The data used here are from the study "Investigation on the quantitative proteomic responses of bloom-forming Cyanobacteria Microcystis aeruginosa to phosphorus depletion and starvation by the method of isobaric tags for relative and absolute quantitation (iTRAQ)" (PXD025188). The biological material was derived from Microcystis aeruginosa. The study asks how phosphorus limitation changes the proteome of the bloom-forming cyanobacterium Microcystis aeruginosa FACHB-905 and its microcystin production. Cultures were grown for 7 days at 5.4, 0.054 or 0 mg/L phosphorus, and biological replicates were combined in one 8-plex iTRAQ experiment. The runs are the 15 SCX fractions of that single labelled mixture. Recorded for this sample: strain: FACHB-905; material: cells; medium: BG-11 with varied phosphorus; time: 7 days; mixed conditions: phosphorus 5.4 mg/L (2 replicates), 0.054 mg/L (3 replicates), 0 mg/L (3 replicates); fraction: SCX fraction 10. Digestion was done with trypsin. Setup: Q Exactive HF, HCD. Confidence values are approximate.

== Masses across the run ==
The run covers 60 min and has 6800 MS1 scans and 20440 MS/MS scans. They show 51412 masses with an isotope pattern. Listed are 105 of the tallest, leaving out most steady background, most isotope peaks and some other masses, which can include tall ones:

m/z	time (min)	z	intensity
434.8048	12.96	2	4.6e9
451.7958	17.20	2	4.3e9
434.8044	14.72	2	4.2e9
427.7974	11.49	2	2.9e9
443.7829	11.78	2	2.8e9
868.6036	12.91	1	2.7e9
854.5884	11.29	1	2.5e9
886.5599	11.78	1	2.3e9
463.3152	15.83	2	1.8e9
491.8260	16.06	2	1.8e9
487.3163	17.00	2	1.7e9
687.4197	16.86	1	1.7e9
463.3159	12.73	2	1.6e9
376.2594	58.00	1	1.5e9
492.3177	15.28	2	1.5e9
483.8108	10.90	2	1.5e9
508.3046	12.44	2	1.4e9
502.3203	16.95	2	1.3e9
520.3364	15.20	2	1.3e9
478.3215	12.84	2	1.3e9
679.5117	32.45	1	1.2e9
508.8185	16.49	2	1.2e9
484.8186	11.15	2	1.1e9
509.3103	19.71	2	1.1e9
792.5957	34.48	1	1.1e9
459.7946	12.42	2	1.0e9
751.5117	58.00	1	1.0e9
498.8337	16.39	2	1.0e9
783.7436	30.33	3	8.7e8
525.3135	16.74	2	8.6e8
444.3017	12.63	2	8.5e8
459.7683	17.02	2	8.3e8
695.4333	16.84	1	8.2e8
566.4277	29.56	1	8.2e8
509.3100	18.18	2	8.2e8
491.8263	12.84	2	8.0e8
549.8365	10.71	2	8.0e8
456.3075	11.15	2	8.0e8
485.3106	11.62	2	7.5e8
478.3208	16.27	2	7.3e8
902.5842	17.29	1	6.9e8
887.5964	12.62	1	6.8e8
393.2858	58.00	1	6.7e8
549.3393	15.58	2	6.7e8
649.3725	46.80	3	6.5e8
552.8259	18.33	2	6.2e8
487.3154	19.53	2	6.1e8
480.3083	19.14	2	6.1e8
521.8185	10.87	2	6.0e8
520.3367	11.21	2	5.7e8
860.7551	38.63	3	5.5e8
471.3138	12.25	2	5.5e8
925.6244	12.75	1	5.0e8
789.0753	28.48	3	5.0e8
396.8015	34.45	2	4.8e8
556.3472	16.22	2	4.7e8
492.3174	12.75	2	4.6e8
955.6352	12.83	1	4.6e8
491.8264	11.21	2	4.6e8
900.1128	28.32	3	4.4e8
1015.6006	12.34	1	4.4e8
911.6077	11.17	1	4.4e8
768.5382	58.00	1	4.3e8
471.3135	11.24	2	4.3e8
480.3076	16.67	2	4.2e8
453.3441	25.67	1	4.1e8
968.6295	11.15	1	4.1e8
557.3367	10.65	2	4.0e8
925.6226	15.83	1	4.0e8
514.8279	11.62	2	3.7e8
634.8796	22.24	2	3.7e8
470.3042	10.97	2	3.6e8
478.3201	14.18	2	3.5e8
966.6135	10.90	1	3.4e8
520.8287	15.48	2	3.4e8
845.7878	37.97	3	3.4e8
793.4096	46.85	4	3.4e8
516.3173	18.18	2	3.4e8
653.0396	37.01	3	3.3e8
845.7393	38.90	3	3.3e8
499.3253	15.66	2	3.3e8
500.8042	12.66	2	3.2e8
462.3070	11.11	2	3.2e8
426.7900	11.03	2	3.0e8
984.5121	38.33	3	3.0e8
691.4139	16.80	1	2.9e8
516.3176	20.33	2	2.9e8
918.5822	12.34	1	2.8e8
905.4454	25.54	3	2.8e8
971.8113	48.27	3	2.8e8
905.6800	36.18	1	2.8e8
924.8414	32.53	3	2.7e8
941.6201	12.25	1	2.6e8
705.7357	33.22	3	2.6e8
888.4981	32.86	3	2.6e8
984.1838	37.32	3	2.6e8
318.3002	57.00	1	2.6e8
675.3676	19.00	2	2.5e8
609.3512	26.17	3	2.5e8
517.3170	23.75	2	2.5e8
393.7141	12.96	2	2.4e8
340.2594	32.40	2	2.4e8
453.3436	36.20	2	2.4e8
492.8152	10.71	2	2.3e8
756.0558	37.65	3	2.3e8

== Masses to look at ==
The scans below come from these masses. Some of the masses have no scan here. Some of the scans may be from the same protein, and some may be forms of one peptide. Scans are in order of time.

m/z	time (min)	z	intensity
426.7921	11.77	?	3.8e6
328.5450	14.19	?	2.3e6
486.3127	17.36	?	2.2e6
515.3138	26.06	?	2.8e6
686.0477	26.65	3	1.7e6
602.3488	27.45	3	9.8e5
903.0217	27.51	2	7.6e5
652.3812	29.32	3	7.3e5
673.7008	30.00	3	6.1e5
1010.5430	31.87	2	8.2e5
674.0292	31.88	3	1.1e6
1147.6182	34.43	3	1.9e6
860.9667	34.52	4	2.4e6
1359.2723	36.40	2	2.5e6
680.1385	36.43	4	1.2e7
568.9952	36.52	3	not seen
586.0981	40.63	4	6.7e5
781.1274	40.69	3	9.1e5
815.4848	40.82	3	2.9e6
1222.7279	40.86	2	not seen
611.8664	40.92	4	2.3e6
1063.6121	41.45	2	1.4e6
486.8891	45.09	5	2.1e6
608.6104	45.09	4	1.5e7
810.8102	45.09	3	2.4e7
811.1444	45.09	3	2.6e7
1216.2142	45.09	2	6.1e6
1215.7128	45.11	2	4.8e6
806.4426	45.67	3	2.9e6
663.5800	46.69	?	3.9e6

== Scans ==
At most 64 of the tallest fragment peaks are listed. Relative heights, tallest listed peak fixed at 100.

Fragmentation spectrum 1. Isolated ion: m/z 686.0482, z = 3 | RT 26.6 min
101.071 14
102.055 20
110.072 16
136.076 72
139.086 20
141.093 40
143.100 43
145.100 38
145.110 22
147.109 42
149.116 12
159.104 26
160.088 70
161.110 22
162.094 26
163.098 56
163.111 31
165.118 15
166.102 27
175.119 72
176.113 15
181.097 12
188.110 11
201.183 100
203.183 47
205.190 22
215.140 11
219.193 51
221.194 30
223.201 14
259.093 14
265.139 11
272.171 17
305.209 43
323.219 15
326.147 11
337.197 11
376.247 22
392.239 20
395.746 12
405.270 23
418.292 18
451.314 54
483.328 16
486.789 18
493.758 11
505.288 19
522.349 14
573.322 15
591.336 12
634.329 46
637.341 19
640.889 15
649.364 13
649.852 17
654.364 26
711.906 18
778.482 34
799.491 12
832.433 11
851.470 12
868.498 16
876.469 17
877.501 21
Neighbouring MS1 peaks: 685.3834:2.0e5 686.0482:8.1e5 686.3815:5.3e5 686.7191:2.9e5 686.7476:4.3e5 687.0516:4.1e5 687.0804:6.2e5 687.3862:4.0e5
Sequences that fit:
1. [iTRAQ8plex]-AEEPTATALTLPERPR - secure
Protein: NADH-quinone oxidoreductase subunit J (ndhG, B0JHQ3)
Assignments: Imm-E 102.055; y_1 175.119; y_2 272.171; tag ion 305.209; b_1 376.247; b_2 505.288; b_3 634.329; y_5-NH3 637.341; y_5 654.364; y_13^2 711.906; b_5 832.433; y_7-NH3 851.470; y_7 868.498

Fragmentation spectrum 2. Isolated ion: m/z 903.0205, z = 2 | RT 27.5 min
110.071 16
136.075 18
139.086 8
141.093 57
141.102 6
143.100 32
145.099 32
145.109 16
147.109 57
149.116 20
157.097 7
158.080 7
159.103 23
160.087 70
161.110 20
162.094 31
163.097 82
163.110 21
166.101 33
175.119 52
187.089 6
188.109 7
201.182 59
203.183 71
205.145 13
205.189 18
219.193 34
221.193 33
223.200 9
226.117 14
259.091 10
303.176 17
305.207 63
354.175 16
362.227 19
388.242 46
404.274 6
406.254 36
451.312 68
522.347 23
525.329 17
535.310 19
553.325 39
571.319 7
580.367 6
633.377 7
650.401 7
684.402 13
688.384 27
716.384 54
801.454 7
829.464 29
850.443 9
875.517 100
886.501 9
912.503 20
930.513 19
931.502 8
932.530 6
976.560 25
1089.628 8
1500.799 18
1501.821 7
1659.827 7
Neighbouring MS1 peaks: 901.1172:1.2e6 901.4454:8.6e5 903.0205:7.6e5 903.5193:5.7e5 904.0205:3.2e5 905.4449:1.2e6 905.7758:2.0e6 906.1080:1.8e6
Sequences that fit:
1. [iTRAQ8plex]-TFYLTPQQAK[iTRAQ8plex] - secure
Protein: ATP-dependent Clp protease proteolytic subunit (clpP, B0JHX9)
Assignments: Imm-Y 136.075; tag ion 305.207; PQQ internal 354.175; b_1 406.254; y_1 451.312; y_2 522.347; a_2 525.329; b_2-H2O 535.310; b_2 553.325; y_3-NH3 633.377; y_3 650.401; a_3 688.384; b_3 716.384; b_4 829.464; y_5 875.517; b_5-H2O 912.503; b_5 930.513; y_6 976.560; y_7 1089.628

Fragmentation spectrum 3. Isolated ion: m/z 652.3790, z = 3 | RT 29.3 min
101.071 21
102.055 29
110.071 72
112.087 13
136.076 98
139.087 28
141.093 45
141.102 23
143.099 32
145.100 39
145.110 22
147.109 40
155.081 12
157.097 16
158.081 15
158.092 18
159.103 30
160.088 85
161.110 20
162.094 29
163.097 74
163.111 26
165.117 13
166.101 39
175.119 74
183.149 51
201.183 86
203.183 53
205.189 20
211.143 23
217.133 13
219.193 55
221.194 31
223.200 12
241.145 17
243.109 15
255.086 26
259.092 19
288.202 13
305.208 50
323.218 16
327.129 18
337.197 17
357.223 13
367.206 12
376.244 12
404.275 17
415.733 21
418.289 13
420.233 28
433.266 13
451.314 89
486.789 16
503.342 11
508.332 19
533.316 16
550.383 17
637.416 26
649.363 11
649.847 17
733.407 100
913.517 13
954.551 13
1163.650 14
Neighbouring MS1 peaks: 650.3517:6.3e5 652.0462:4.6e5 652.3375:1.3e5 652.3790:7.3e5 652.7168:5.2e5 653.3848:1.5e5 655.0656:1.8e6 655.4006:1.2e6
Sequences that fit:
1. [iTRAQ8plex]-SVGGQPIVFESVK[iTRAQ8plex] - probable
Protein: Glutamate-1-semialdehyde 2,1-aminomutase (hemL, B0JPW6)
Assignments: Imm-Q 101.071; Imm-E 102.055; tag ion 305.208; y_1 451.314; y_2 550.383; y_3 637.416; b_5 733.407; y_5 913.517

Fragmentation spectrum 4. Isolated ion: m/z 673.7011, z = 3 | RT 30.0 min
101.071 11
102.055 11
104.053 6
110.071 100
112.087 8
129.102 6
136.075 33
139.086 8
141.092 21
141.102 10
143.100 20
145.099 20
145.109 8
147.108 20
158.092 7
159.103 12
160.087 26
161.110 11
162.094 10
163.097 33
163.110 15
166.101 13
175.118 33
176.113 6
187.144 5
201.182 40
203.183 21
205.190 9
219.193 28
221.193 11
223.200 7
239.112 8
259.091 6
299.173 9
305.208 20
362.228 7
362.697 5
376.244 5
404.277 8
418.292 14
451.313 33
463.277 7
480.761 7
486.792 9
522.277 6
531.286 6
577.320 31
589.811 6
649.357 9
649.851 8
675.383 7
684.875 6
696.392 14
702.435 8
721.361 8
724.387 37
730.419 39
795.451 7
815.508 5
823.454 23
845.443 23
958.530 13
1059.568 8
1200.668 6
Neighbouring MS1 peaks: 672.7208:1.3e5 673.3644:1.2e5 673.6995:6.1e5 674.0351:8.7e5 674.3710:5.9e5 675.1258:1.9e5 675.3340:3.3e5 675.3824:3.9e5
Sequences that fit:
1. [iTRAQ8plex]-GTNFVHTLN[Deamidated]GSGLAIGR - secure
Protein: Serine--tRNA ligase (serS, B0JTT9)
Assignments: Imm-H 110.071; Imm-R-NH3 112.087; y_1-NH3 158.092; y_1 175.118; tag ion 305.208; b_1 362.228; b_2 463.277; b_6^2 480.761; b_7-H2O^2 522.277; b_7^2 531.286; b_3 577.320; y_12-H2O^2 589.811; a_4 696.392; b_4 724.387; y_8 730.419; b_5 823.454; y_9 845.443; y_10 958.530; y_11 1059.568

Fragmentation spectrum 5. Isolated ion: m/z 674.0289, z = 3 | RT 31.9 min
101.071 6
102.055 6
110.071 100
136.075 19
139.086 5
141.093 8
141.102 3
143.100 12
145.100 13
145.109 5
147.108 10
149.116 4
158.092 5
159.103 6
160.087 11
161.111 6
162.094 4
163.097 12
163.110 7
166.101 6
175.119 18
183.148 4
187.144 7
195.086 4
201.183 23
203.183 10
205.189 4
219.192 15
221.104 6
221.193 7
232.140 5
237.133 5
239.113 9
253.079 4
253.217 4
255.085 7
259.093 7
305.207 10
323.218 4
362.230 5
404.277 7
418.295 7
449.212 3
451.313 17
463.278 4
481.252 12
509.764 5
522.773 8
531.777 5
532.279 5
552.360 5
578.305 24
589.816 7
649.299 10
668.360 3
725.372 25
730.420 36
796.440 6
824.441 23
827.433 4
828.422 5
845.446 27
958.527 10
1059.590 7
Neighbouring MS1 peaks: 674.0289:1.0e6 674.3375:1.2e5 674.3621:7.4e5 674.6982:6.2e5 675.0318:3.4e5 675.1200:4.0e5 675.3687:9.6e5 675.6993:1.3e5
Relative to scan 4, the neutral mass is about 0.98 Da heavier. Recurring here: scan 4's b_1, b_2, y_1, y_8, y_9, y_10 and y_11. Moved by the same mass, divided by the ion's charge: that scan's b_3 to 578.305, b_4 to 725.372, b_5 to 824.441, b_6^2 to 481.252, b_7^2 to 531.777.
Sequences that fit:
1. [iTRAQ8plex]-GTN[Deamidated]FVHTLN[Deamidated]GSGLAIGR - secure
Protein: Serine--tRNA ligase (serS, B0JTT9)
Assignments: Imm-H 110.071; y_1-NH3 158.092; y_1 175.119; HT-H2O internal 221.104; y_2 232.140; VH internal 237.133; HT internal 239.113; b_1 362.230; b_2 463.278; b_6^2 481.252; b_7-H2O^2 522.773; b_7^2 531.777; b_7^2+i 532.279; b_3 578.305; y_12-H2O^2 589.816; prec-NH3^3 668.360; b_4 725.372; y_8 730.420; b_5 824.441; y_9-H2O 827.433; y_9-NH3 828.422; y_9 845.446; y_10 958.527; y_11 1059.590

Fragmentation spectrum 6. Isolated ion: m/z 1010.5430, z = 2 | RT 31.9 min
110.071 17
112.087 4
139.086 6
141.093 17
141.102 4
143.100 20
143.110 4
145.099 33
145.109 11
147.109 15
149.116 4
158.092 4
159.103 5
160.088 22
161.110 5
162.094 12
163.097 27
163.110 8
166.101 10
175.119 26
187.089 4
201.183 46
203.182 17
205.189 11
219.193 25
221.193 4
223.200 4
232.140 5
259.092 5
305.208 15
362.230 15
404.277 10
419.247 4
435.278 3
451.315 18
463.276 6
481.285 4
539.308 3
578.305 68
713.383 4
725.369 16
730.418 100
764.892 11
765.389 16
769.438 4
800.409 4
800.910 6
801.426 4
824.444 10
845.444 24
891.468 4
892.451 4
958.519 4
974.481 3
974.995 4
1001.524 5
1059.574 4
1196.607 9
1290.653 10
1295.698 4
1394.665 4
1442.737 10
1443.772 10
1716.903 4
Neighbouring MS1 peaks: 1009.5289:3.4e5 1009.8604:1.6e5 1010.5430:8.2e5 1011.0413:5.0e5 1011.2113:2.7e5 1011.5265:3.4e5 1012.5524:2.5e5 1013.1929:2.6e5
The same neutral mass as scan 5, at another charge and at about the same time. The peaks in common include that scan's b_4, b_5, y_1, y_2, y_8, y_9, y_10 and y_11.
Sequences that fit:
1. [iTRAQ8plex]-GTN[Deamidated]FVHTLN[Deamidated]GSGLAIGR - secure
Protein: Serine--tRNA ligase (serS, B0JTT9)
Assignments: Imm-H 110.071; Imm-R-NH3 112.087; y_1-NH3 158.092; y_1 175.119; y_2 232.140; tag ion 305.208; b_1 362.230; a_2 435.278; b_2 463.276; b_3 578.305; y_8-NH3 713.383; b_4 725.369; y_8 730.418; b_5 824.444; y_9 845.444; y_10 958.519; prec-H2O^2 1001.524; y_11 1059.574; y_12 1196.607; b_9 1290.653; y_13 1295.698

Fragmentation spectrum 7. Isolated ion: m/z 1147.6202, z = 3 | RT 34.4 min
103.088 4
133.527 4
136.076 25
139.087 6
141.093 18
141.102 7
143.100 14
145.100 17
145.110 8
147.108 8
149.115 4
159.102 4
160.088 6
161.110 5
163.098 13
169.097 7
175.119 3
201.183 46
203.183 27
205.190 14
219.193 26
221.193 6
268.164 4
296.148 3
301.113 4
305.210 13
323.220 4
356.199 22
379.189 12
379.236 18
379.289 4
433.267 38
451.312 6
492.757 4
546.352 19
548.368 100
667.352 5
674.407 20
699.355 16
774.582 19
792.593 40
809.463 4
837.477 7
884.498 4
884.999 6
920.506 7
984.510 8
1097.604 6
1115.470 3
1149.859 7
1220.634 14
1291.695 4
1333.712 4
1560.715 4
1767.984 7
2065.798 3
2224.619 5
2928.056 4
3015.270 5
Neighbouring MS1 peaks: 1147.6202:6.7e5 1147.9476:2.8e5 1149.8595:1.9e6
Sequences that fit:
1. [iTRAQ8plex]-QIQYM[Oxidation]IDQGYIPAVEFEK[iTRAQ8plex]DPK[iTRAQ8plex] - probable
Protein: Ribulose bisphosphate carboxylase small subunit (rbcS, B0JVL6)
Assignments: Imm-Y 136.076; PAV internal 268.164; DQG internal 301.113; tag ion 305.210; b_1 433.267; y_1 451.312; b_2 546.352; y_2 548.368; b_3 674.407; b_4 837.477; y_10^2 884.498; y_10^2+i 884.999; b_5-CH4SO 920.506; b_5 984.510; b_6 1097.604; y_16-NH3^2 1220.634; y_10 1767.984

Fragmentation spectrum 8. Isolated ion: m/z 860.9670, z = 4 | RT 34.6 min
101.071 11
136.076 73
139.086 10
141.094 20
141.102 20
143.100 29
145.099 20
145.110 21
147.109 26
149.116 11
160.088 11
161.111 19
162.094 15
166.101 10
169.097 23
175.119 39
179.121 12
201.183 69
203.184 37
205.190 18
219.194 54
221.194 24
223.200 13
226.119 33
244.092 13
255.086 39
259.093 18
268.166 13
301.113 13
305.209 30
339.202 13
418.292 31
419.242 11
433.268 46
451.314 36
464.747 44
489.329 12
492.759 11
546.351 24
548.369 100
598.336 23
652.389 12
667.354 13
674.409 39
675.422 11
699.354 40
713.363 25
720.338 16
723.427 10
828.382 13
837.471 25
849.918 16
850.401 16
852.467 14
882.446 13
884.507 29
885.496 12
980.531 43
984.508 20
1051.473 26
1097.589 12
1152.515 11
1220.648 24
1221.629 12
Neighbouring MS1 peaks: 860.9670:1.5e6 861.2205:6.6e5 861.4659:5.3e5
The same neutral mass as scan 7, in a different charge state and at about the same time. The peaks in common include that scan's b_2, b_3, b_4, b_5, b_6, y_1, y_2 and y_10^2.
Sequences that fit:
1. [iTRAQ8plex]-QIQYM[Oxidation]IDQGYIPAVEFEK[iTRAQ8plex]DPK[iTRAQ8plex] - probable
Protein: Ribulose bisphosphate carboxylase small subunit (rbcS, B0JVL6)
Assignments: Imm-Q 101.071; Imm-Y 136.076; PAV internal 268.166; DQG internal 301.113; tag ion 305.209; b_1 433.268; y_1 451.314; b_2 546.351; y_2 548.369; b_3 674.409; b_4 837.471; y_10^2 884.507; b_5 984.508; b_6 1097.589; y_16-NH3^2 1220.648

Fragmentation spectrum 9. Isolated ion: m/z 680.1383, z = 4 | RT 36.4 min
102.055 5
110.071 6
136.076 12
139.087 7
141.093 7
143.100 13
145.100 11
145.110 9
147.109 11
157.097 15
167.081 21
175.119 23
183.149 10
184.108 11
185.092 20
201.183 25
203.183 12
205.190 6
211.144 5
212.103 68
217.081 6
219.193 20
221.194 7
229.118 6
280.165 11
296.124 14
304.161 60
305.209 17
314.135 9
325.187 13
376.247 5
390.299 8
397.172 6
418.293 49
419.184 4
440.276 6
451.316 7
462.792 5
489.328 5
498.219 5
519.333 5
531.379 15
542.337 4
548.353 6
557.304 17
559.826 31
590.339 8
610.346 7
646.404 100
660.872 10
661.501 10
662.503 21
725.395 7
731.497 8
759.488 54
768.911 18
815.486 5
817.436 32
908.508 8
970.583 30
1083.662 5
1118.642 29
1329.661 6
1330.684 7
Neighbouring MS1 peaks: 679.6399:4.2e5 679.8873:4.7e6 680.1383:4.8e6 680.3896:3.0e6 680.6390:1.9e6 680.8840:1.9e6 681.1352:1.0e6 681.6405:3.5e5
Sequences that fit:
1. [iTRAQ8plex]-ILDLPNLPSETTPIGK[iTRAQ8plex]DER isolated at M+1 - secure
Protein: Serine--tRNA ligase (serS, B0JTT9)
Assignments: Imm-E 102.055; PS-CO internal 157.097; PS-H2O internal 167.081; y_1 175.119; LP-CO internal 183.149; PN-CO internal 184.108; PS internal 185.092; LP internal 211.144; PN internal 212.103; SE internal 217.081; LD internal 229.118; PSE-H2O internal 296.124; y_2 304.161; tag ion 305.209; PSE internal 314.135; LPN internal 325.187; a_1 390.299; b_1 418.293; y_3 419.184; b_2 531.379; y_7^2 559.826; y_8^2 610.346; b_3 646.404; y_9^2 660.872; y_10^2 725.395; a_4 731.497; b_4 759.488; y_11^2 768.911; PIGK[iTRAQ8plex]D internal 815.486; y_12^2 817.436; y_5 908.508; b_6 970.583; b_7 1083.662; y_7 1118.642

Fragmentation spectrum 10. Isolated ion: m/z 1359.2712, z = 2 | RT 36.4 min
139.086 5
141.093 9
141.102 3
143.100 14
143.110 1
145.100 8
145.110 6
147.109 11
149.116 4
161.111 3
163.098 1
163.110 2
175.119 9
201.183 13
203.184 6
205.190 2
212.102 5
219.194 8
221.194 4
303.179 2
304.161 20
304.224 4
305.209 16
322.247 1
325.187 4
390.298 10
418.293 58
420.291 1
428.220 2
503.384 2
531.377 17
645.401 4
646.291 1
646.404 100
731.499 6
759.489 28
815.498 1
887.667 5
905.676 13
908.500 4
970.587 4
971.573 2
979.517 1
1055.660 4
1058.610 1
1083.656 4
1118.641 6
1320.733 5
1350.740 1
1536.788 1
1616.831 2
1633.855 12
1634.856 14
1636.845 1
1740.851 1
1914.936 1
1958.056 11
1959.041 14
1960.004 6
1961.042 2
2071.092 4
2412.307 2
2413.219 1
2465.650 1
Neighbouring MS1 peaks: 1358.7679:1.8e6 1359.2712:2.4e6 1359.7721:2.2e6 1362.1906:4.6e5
Sequences that fit:
1. [iTRAQ8plex]-ILDLPNLPSETTPIGK[iTRAQ8plex]DER isolated at M+1 - secure
Protein: Serine--tRNA ligase (serS, B0JTT9)
Assignments: y_1 175.119; PN internal 212.102; y_2 304.161; tag ion 305.209; LPN internal 325.187; a_1 390.298; b_1 418.293; a_2 503.384; b_2 531.377; b_3 646.404; b_4 759.489; y_5 908.500; b_6 970.587; y_15^2 979.517; b_7 1083.656; y_7 1118.641; y_9 1320.733; y_11 1536.788; y_12-NH3 1616.831; y_12 1633.855; y_12+i 1634.856; y_15 1958.056; y_16 2071.092

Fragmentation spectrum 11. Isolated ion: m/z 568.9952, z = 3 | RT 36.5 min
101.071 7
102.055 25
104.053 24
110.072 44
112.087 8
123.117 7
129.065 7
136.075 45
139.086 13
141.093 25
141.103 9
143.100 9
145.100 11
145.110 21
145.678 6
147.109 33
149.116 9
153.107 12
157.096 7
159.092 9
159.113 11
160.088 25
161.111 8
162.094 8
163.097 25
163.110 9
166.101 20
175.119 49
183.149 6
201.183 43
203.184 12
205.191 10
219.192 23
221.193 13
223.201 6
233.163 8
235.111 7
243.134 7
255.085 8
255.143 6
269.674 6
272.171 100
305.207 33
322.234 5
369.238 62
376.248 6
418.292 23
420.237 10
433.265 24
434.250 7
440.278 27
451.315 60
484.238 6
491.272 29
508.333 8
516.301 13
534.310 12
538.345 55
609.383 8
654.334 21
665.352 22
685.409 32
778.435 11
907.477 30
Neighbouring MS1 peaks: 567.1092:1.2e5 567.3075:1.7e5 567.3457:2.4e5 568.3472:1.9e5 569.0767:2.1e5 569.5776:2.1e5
Sequences that fit:
1. [iTRAQ8plex]-QTMLEIFSK[iTRAQ8plex] - secure
Protein: ATP-dependent Clp protease proteolytic subunit (clpP, B0JHX9)
Assignments: Imm-Q 101.071; Imm-E 102.055; Imm-M 104.053; y_2^2 269.674; tag ion 305.207; b_1 433.265; y_1 451.315; b_2-H2O 516.301; b_2 534.310; y_2 538.345; b_3 665.352; y_3 685.409; b_4 778.435; b_5 907.477

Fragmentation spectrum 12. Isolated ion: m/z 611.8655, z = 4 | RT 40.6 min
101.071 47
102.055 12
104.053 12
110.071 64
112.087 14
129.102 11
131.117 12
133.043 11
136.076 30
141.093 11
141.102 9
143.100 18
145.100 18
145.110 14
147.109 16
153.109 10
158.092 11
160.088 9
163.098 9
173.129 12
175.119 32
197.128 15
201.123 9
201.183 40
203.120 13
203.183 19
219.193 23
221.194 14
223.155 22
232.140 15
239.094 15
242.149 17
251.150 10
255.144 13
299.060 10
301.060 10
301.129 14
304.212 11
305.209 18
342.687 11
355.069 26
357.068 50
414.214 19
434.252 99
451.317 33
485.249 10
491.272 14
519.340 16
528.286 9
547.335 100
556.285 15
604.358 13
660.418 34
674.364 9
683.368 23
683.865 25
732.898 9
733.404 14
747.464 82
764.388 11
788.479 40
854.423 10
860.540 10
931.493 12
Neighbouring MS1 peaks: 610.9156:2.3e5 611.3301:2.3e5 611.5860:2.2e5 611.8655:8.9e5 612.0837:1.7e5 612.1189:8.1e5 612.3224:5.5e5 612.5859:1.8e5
Sequences that fit:
1. [iTRAQ8plex]-ELLQLQAAIYHIPAQK[iTRAQ8plex] - probable
Protein: ABC-transporter ATP-binding protein (MAE_14660, B0JUA0)
Assignments: Imm-Q 101.071; Imm-E 102.055; Imm-H 110.071; Imm-Y 136.076; tag ion 305.209; IYH internal 414.214; b_1 434.252; y_1 451.317; AIYH internal 485.249; a_2 519.340; b_2 547.335; b_3 660.418; y_4 747.464; b_4 788.479; y_5 860.540

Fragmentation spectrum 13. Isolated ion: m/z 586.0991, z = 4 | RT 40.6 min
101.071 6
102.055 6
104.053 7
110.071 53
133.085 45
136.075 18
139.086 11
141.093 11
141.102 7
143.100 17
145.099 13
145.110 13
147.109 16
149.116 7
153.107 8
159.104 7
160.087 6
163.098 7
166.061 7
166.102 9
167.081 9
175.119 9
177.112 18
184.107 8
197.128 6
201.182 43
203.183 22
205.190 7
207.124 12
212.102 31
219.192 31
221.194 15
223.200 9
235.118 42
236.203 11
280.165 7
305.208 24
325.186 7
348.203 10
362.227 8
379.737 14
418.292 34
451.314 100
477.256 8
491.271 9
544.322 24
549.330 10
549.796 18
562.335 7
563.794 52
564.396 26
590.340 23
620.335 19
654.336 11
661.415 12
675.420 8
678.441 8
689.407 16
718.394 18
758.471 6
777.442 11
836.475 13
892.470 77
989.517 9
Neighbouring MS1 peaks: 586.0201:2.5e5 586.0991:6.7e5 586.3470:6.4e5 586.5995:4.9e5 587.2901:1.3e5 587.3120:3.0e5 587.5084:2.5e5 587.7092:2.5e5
Sequences that fit:
1. [iTRAQ8plex]-IMLDDPHLITLPNLK[iTRAQ8plex] - secure
Protein: ATP-dependent DNA helicase RecG (recG, B0JIQ7)
Assignments: Imm-M 104.053; Imm-H 110.071; PN-CO internal 184.107; PH-CO internal 207.124; PN internal 212.102; PH internal 235.118; tag ion 305.208; LPN internal 325.186; y_4-NH3^2 379.737; b_1 418.292; y_1 451.314; b_2 549.330; b_7^2 563.794; y_2 564.396; b_8^2 620.335; y_3-NH3 661.415; y_3 678.441; b_10-H2O^2 718.394; y_4-NH3 758.471; b_4 777.442; b_5 892.470; b_6 989.517

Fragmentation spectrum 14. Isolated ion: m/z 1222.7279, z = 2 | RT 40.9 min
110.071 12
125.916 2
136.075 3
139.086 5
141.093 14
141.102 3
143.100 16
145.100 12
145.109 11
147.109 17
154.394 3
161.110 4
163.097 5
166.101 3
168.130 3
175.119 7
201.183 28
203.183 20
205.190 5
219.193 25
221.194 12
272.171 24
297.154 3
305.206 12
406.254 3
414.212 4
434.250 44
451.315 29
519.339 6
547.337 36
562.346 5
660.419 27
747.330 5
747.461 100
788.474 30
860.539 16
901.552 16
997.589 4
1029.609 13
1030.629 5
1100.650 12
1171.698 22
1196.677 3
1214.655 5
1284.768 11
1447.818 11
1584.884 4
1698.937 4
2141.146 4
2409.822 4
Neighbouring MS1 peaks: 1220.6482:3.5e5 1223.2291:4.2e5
The same neutral mass as scan 12, at another charge and at about the same time. The peaks in common include scan 12's b_1, b_2, b_3, b_4, y_1, y_4 and y_5.
Sequences that fit:
1. [iTRAQ8plex]-ELLQLQAAIYHIPAQK[iTRAQ8plex] - secure
Protein: ABC-transporter ATP-binding protein (MAE_14660, B0JUA0)
Assignments: Imm-H 110.071; Imm-Y 136.075; PAQ internal 297.154; a_1 406.254; IYH internal 414.212; b_1 434.250; y_1 451.315; a_2 519.339; b_2 547.337; y_2-NH3 562.346; b_3 660.419; y_4 747.461; b_4 788.474; y_5 860.539; b_5 901.552; y_6 997.589; b_6 1029.609; b_7 1100.650; b_8 1171.698; b_9 1284.768; b_10 1447.818; b_11 1584.884

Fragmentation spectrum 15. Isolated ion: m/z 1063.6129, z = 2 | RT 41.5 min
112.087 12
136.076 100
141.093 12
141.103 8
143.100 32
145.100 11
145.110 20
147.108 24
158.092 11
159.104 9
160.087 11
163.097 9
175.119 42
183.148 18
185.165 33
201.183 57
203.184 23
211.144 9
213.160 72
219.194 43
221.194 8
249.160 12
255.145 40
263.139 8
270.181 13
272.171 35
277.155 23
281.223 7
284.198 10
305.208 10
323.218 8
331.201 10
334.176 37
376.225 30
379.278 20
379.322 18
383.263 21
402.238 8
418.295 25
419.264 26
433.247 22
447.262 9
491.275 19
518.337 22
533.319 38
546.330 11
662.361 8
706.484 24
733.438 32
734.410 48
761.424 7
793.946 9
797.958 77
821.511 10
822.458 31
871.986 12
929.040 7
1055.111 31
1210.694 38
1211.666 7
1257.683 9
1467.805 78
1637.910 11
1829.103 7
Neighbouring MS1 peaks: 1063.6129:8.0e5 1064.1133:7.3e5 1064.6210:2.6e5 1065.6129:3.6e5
Sequences that fit:
1. IVYLGLPLFSSDDVK[iTRAQ8plex]R - secure
Protein: ATP-dependent Clp protease proteolytic subunit (clpP, B0JHX9)
Assignments: Imm-R-NH3 112.087; Imm-Y 136.076; y_1-NH3 158.092; y_1 175.119; a_2 185.165; b_2 213.160; LGL internal 284.198; YLG internal 334.176; b_3 376.225; VYLG internal 433.247; YLGL internal 447.262; a_5 518.337; b_5 546.330; y_3 706.484; y_10^2 734.410; y_4 821.511; prec-NH3^2 1055.111; y_8 1257.683; y_10 1467.805; y_12 1637.910

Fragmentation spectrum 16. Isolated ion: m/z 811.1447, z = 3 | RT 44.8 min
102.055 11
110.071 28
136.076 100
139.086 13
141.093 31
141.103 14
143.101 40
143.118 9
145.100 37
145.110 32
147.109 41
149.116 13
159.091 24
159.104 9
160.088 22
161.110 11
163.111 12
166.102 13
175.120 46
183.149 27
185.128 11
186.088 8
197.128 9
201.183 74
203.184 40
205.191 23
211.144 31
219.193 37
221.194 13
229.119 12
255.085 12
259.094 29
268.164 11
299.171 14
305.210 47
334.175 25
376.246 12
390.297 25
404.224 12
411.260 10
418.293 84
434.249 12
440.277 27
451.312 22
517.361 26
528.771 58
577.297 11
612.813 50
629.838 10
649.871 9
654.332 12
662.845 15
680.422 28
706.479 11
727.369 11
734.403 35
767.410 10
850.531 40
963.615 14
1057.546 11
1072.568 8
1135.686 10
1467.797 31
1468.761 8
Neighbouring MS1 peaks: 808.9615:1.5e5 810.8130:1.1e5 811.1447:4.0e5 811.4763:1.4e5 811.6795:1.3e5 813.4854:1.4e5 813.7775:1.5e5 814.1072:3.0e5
Sequences that fit:
1. [iTRAQ8plex]-IVYLGLPLFSSDDVK[iTRAQ8plex]R isolated at M+1 - secure
Protein: ATP-dependent Clp protease proteolytic subunit (clpP, B0JHX9)
Assignments: Imm-Y 136.076; y_1 175.120; GLP internal 268.164; tag ion 305.210; YLG internal 334.175; a_1 390.297; y_4^2 411.260; b_1 418.293; b_2 517.361; b_3 680.422; y_3 706.479; y_10^2 734.403; b_5 850.531; b_6 963.615; y_10 1467.797

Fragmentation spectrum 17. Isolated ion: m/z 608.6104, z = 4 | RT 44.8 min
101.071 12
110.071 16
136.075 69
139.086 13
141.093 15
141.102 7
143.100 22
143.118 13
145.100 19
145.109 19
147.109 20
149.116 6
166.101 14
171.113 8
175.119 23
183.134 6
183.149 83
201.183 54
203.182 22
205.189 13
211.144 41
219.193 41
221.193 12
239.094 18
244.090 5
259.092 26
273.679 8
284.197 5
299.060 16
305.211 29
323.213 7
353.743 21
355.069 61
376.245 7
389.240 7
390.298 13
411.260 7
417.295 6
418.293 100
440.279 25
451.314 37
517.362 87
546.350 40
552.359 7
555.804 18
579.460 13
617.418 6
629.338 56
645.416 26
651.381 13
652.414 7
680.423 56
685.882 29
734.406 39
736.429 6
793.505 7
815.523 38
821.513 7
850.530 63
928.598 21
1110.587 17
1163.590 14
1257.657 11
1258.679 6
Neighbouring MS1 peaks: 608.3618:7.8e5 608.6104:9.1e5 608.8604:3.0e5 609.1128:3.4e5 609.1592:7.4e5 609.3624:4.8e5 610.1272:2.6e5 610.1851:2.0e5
Sequences that fit:
1. [iTRAQ8plex]-IVYLGLPLFSSDDVK[iTRAQ8plex]R isolated at M+1 - secure
Protein: ATP-dependent Clp protease proteolytic subunit (clpP, B0JHX9)
Assignments: Imm-Y 136.075; LG-CO internal 143.118; LG internal 171.113; y_1 175.119; LP-CO internal 183.149; LP internal 211.144; LGL internal 284.197; tag ion 305.211; y_3^2 353.743; a_1 390.298; y_4^2 411.260; b_1 418.293; b_2 517.362; y_7^2 555.804; y_8^2 629.338; b_3 680.423; y_9^2 685.882; y_10^2 734.406; b_4 793.505; y_4 821.513; b_5 850.530; y_7 1110.587; y_8 1257.657

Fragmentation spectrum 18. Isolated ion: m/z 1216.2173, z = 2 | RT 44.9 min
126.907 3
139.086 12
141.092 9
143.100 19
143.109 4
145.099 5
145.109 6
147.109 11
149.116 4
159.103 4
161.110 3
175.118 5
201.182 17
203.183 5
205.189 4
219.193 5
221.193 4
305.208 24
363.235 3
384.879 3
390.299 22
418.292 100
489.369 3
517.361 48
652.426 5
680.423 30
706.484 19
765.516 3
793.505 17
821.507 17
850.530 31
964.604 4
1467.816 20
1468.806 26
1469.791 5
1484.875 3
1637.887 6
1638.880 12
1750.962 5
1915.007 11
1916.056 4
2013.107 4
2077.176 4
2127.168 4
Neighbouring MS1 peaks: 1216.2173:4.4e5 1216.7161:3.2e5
Sequences that fit:
1. [iTRAQ8plex]-IVYLGLPLFSSDDVK[iTRAQ8plex]R isolated at M+1 - secure
Protein: ATP-dependent Clp protease proteolytic subunit (clpP, B0JHX9)
Assignments: y_1 175.118; tag ion 305.208; a_1 390.299; b_1 418.292; a_2 489.369; b_2 517.361; a_3 652.426; b_3 680.423; y_3 706.484; a_4 765.516; b_4 793.505; y_4 821.507; b_5 850.530; y_10 1467.816; y_12 1637.887; y_12+i 1638.880; y_13 1750.962; y_15 2013.107

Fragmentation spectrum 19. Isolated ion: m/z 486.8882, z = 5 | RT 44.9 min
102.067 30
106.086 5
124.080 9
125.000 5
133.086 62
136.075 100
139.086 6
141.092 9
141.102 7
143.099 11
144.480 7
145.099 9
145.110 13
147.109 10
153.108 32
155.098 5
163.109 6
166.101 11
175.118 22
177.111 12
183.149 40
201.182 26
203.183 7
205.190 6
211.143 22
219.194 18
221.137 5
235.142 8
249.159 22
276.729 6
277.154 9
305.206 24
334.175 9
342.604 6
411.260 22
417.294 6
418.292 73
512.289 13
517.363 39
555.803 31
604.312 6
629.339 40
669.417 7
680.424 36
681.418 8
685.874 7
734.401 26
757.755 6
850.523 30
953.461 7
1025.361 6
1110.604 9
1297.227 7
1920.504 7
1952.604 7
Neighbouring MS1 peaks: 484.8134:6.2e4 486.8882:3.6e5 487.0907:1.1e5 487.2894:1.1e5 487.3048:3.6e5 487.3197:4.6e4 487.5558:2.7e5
Compared with scan 15, the neutral mass is about 304.19 Da heavier. The peaks in common include that scan's y_1 and y_10^2. Shifted by that mass: scan 15's b_2 to 517.363, b_3 to 680.424, b_5 to 850.523.
Sequences that fit:
1. [iTRAQ8plex]-IVYLGLPLFSSDDVK[iTRAQ8plex]R - secure
Protein: ATP-dependent Clp protease proteolytic subunit (clpP, B0JHX9)
Assignments: Imm-Y 136.075; y_1 175.118; LP-CO internal 183.149; LP internal 211.143; YL-CO internal 249.159; YL internal 277.154; YLG internal 334.175; y_4^2 411.260; b_1 418.292; y_6^2 512.289; b_2 517.363; y_7^2 555.803; y_8^2 629.339; b_3 680.424; y_9^2 685.874; y_10^2 734.401; b_5 850.523; y_7 1110.604

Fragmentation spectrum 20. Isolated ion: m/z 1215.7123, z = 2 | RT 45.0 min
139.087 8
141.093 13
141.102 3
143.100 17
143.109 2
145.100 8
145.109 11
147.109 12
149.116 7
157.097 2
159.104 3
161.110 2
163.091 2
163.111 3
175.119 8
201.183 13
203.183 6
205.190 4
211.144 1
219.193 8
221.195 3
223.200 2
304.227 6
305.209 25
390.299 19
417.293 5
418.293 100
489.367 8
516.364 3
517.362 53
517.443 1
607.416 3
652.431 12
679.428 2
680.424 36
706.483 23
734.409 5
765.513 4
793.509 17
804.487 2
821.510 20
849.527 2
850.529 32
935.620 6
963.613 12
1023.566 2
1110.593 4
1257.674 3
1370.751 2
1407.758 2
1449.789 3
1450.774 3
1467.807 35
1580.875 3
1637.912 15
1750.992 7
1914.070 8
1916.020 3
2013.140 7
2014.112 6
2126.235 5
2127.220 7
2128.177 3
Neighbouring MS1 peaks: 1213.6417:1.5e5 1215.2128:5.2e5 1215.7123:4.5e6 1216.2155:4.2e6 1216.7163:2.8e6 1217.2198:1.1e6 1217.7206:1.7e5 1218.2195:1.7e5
The same neutral mass as scan 19, in a different charge state and at about the same time. Recurring here: that scan's b_1, b_2, b_3, b_5, y_1, y_7 and y_10^2.
Sequences that fit:
1. [iTRAQ8plex]-IVYLGLPLFSSDDVK[iTRAQ8plex]R - secure
Protein: ATP-dependent Clp protease proteolytic subunit (clpP, B0JHX9)
Assignments: y_1 175.119; LP internal 211.144; tag ion 305.209; a_1 390.299; b_1 418.293; a_2 489.367; b_2 517.362; y_2 607.416; a_3 652.431; b_3 680.424; y_3 706.483; y_10^2 734.409; a_4 765.513; b_4 793.509; y_4-NH3 804.487; y_4 821.510; b_5 850.529; a_6 935.620; b_6 963.613; y_6 1023.566; y_7 1110.593; y_8 1257.674; y_9 1370.751; y_10-H2O 1449.789; y_10-NH3 1450.774; y_10 1467.807; y_11 1580.875; y_12 1637.912; y_13 1750.992; y_14 1914.070; y_15 2013.140

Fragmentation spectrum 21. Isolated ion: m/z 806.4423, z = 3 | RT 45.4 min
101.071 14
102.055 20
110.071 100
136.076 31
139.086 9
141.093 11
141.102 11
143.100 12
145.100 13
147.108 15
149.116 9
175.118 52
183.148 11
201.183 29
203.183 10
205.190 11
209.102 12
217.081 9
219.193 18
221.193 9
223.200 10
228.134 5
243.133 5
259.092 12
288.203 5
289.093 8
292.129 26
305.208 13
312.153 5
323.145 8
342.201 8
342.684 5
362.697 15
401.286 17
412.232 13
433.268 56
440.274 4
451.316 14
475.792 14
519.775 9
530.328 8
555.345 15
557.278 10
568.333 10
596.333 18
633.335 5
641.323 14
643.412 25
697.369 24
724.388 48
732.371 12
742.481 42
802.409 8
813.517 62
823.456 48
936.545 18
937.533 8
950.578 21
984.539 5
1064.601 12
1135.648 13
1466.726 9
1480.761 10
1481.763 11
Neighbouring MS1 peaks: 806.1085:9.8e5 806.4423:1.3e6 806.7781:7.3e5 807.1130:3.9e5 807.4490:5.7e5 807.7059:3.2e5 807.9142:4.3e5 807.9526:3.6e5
Sequences that fit:
1. [iTRAQ8plex]-QYQVISEEANHAVLEILR isolated at M+1 - probable
Protein: Pleiotropic regulatory protein homolog (MAE_25010, B0JHH1)
Assignments: Imm-Q 101.071; Imm-E 102.055; Imm-H 110.071; Imm-Y 136.076; y_1 175.118; HA internal 209.102; SE internal 217.081; QV internal 228.134; LE internal 243.133; EE internal 259.092; y_2 288.203; YQ internal 292.129; ANH internal 323.145; VLE internal 342.201; y_3 401.286; b_1 433.268; y_8^2 475.792; y_4 530.328; y_10^2 568.333; b_2 596.333; y_5 643.412; y_12^2 697.369; b_3 724.388; y_13-NH3^2 732.371; y_6 742.481; b_11^2 802.409; y_7 813.517; b_4 823.456; b_5 936.545; y_8 950.578; y_9 1064.601; y_10 1135.648; b_10 1466.726; y_13 1480.761; y_13+i 1481.763

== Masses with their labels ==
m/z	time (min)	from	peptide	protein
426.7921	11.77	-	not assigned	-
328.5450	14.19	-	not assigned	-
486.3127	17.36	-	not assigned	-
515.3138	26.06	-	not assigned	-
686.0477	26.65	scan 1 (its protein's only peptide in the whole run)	[iTRAQ8plex]-AEEPTATALTLPERPR	ndhG (rests on one peptide)
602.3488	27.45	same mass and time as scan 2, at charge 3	[iTRAQ8plex]-TFYLTPQQAK[iTRAQ8plex]	clpP
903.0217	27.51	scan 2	[iTRAQ8plex]-TFYLTPQQAK[iTRAQ8plex]	clpP
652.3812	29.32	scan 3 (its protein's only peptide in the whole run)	[iTRAQ8plex]-SVGGQPIVFESVK[iTRAQ8plex]	hemL (rests on one peptide)
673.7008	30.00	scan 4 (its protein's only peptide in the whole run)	[iTRAQ8plex]-GTNFVHTLN[Deamidated]GSGLAIGR	serS (rests on one peptide)
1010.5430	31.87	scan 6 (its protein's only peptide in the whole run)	[iTRAQ8plex]-GTN[Deamidated]FVHTLN[Deamidated]GSGLAIGR	serS (rests on one peptide)
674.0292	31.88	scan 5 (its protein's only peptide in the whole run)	[iTRAQ8plex]-GTN[Deamidated]FVHTLN[Deamidated]GSGLAIGR	serS (rests on one peptide)
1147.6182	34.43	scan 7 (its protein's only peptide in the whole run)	[iTRAQ8plex]-QIQYM[Oxidation]IDQGYIPAVEFEK[iTRAQ8plex]DPK[iTRAQ8plex]	rbcS (rests on one peptide)
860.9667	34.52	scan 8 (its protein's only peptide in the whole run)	[iTRAQ8plex]-QIQYM[Oxidation]IDQGYIPAVEFEK[iTRAQ8plex]DPK[iTRAQ8plex]	rbcS (rests on one peptide)
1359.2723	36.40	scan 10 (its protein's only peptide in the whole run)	[iTRAQ8plex]-ILDLPNLPSETTPIGK[iTRAQ8plex]DER isolated at M+1	serS (rests on one peptide)
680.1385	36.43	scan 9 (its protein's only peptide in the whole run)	[iTRAQ8plex]-ILDLPNLPSETTPIGK[iTRAQ8plex]DER isolated at M+1	serS (rests on one peptide)
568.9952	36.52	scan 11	[iTRAQ8plex]-QTMLEIFSK[iTRAQ8plex]	clpP
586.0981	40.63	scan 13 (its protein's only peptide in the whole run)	[iTRAQ8plex]-IMLDDPHLITLPNLK[iTRAQ8plex]	recG (rests on one peptide)
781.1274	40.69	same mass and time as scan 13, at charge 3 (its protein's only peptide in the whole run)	[iTRAQ8plex]-IMLDDPHLITLPNLK[iTRAQ8plex]	recG (rests on one peptide)
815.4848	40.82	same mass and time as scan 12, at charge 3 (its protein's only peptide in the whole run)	[iTRAQ8plex]-ELLQLQAAIYHIPAQK[iTRAQ8plex]	ABC-transporter ATP-binding protein (B0JUA0) (rests on one peptide)
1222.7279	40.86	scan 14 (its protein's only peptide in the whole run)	[iTRAQ8plex]-ELLQLQAAIYHIPAQK[iTRAQ8plex]	ABC-transporter ATP-binding protein (B0JUA0) (rests on one peptide)
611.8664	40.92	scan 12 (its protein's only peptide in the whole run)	[iTRAQ8plex]-ELLQLQAAIYHIPAQK[iTRAQ8plex]	ABC-transporter ATP-binding protein (B0JUA0) (rests on one peptide)
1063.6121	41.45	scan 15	IVYLGLPLFSSDDVK[iTRAQ8plex]R	clpP
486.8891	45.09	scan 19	[iTRAQ8plex]-IVYLGLPLFSSDDVK[iTRAQ8plex]R	clpP
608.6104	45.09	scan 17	[iTRAQ8plex]-IVYLGLPLFSSDDVK[iTRAQ8plex]R isolated at M+1	clpP
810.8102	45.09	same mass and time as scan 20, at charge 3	[iTRAQ8plex]-IVYLGLPLFSSDDVK[iTRAQ8plex]R	clpP
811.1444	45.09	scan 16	[iTRAQ8plex]-IVYLGLPLFSSDDVK[iTRAQ8plex]R isolated at M+1	clpP
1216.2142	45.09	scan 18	[iTRAQ8plex]-IVYLGLPLFSSDDVK[iTRAQ8plex]R isolated at M+1	clpP
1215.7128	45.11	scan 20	[iTRAQ8plex]-IVYLGLPLFSSDDVK[iTRAQ8plex]R	clpP
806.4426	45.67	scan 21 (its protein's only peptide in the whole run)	[iTRAQ8plex]-QYQVISEEANHAVLEILR isolated at M+1	Pleiotropic regulatory protein homolog (B0JHH1) (rests on one peptide)
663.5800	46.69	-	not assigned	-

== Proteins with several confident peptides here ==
- Scans 2, 11, 15, 16, 17, 18, 19 and 20: 3 peptides of ATP-dependent Clp protease proteolytic subunit (clpP, B0JHX9). These scans cover residues 34-49, 172-180 and 196-205 of its 228 residues.
- Scans 4, 5, 6, 9 and 10: 2 peptides of Serine--tRNA ligase (serS, B0JTT9). These scans cover residues 105-123 and 379-395 of its 427 residues.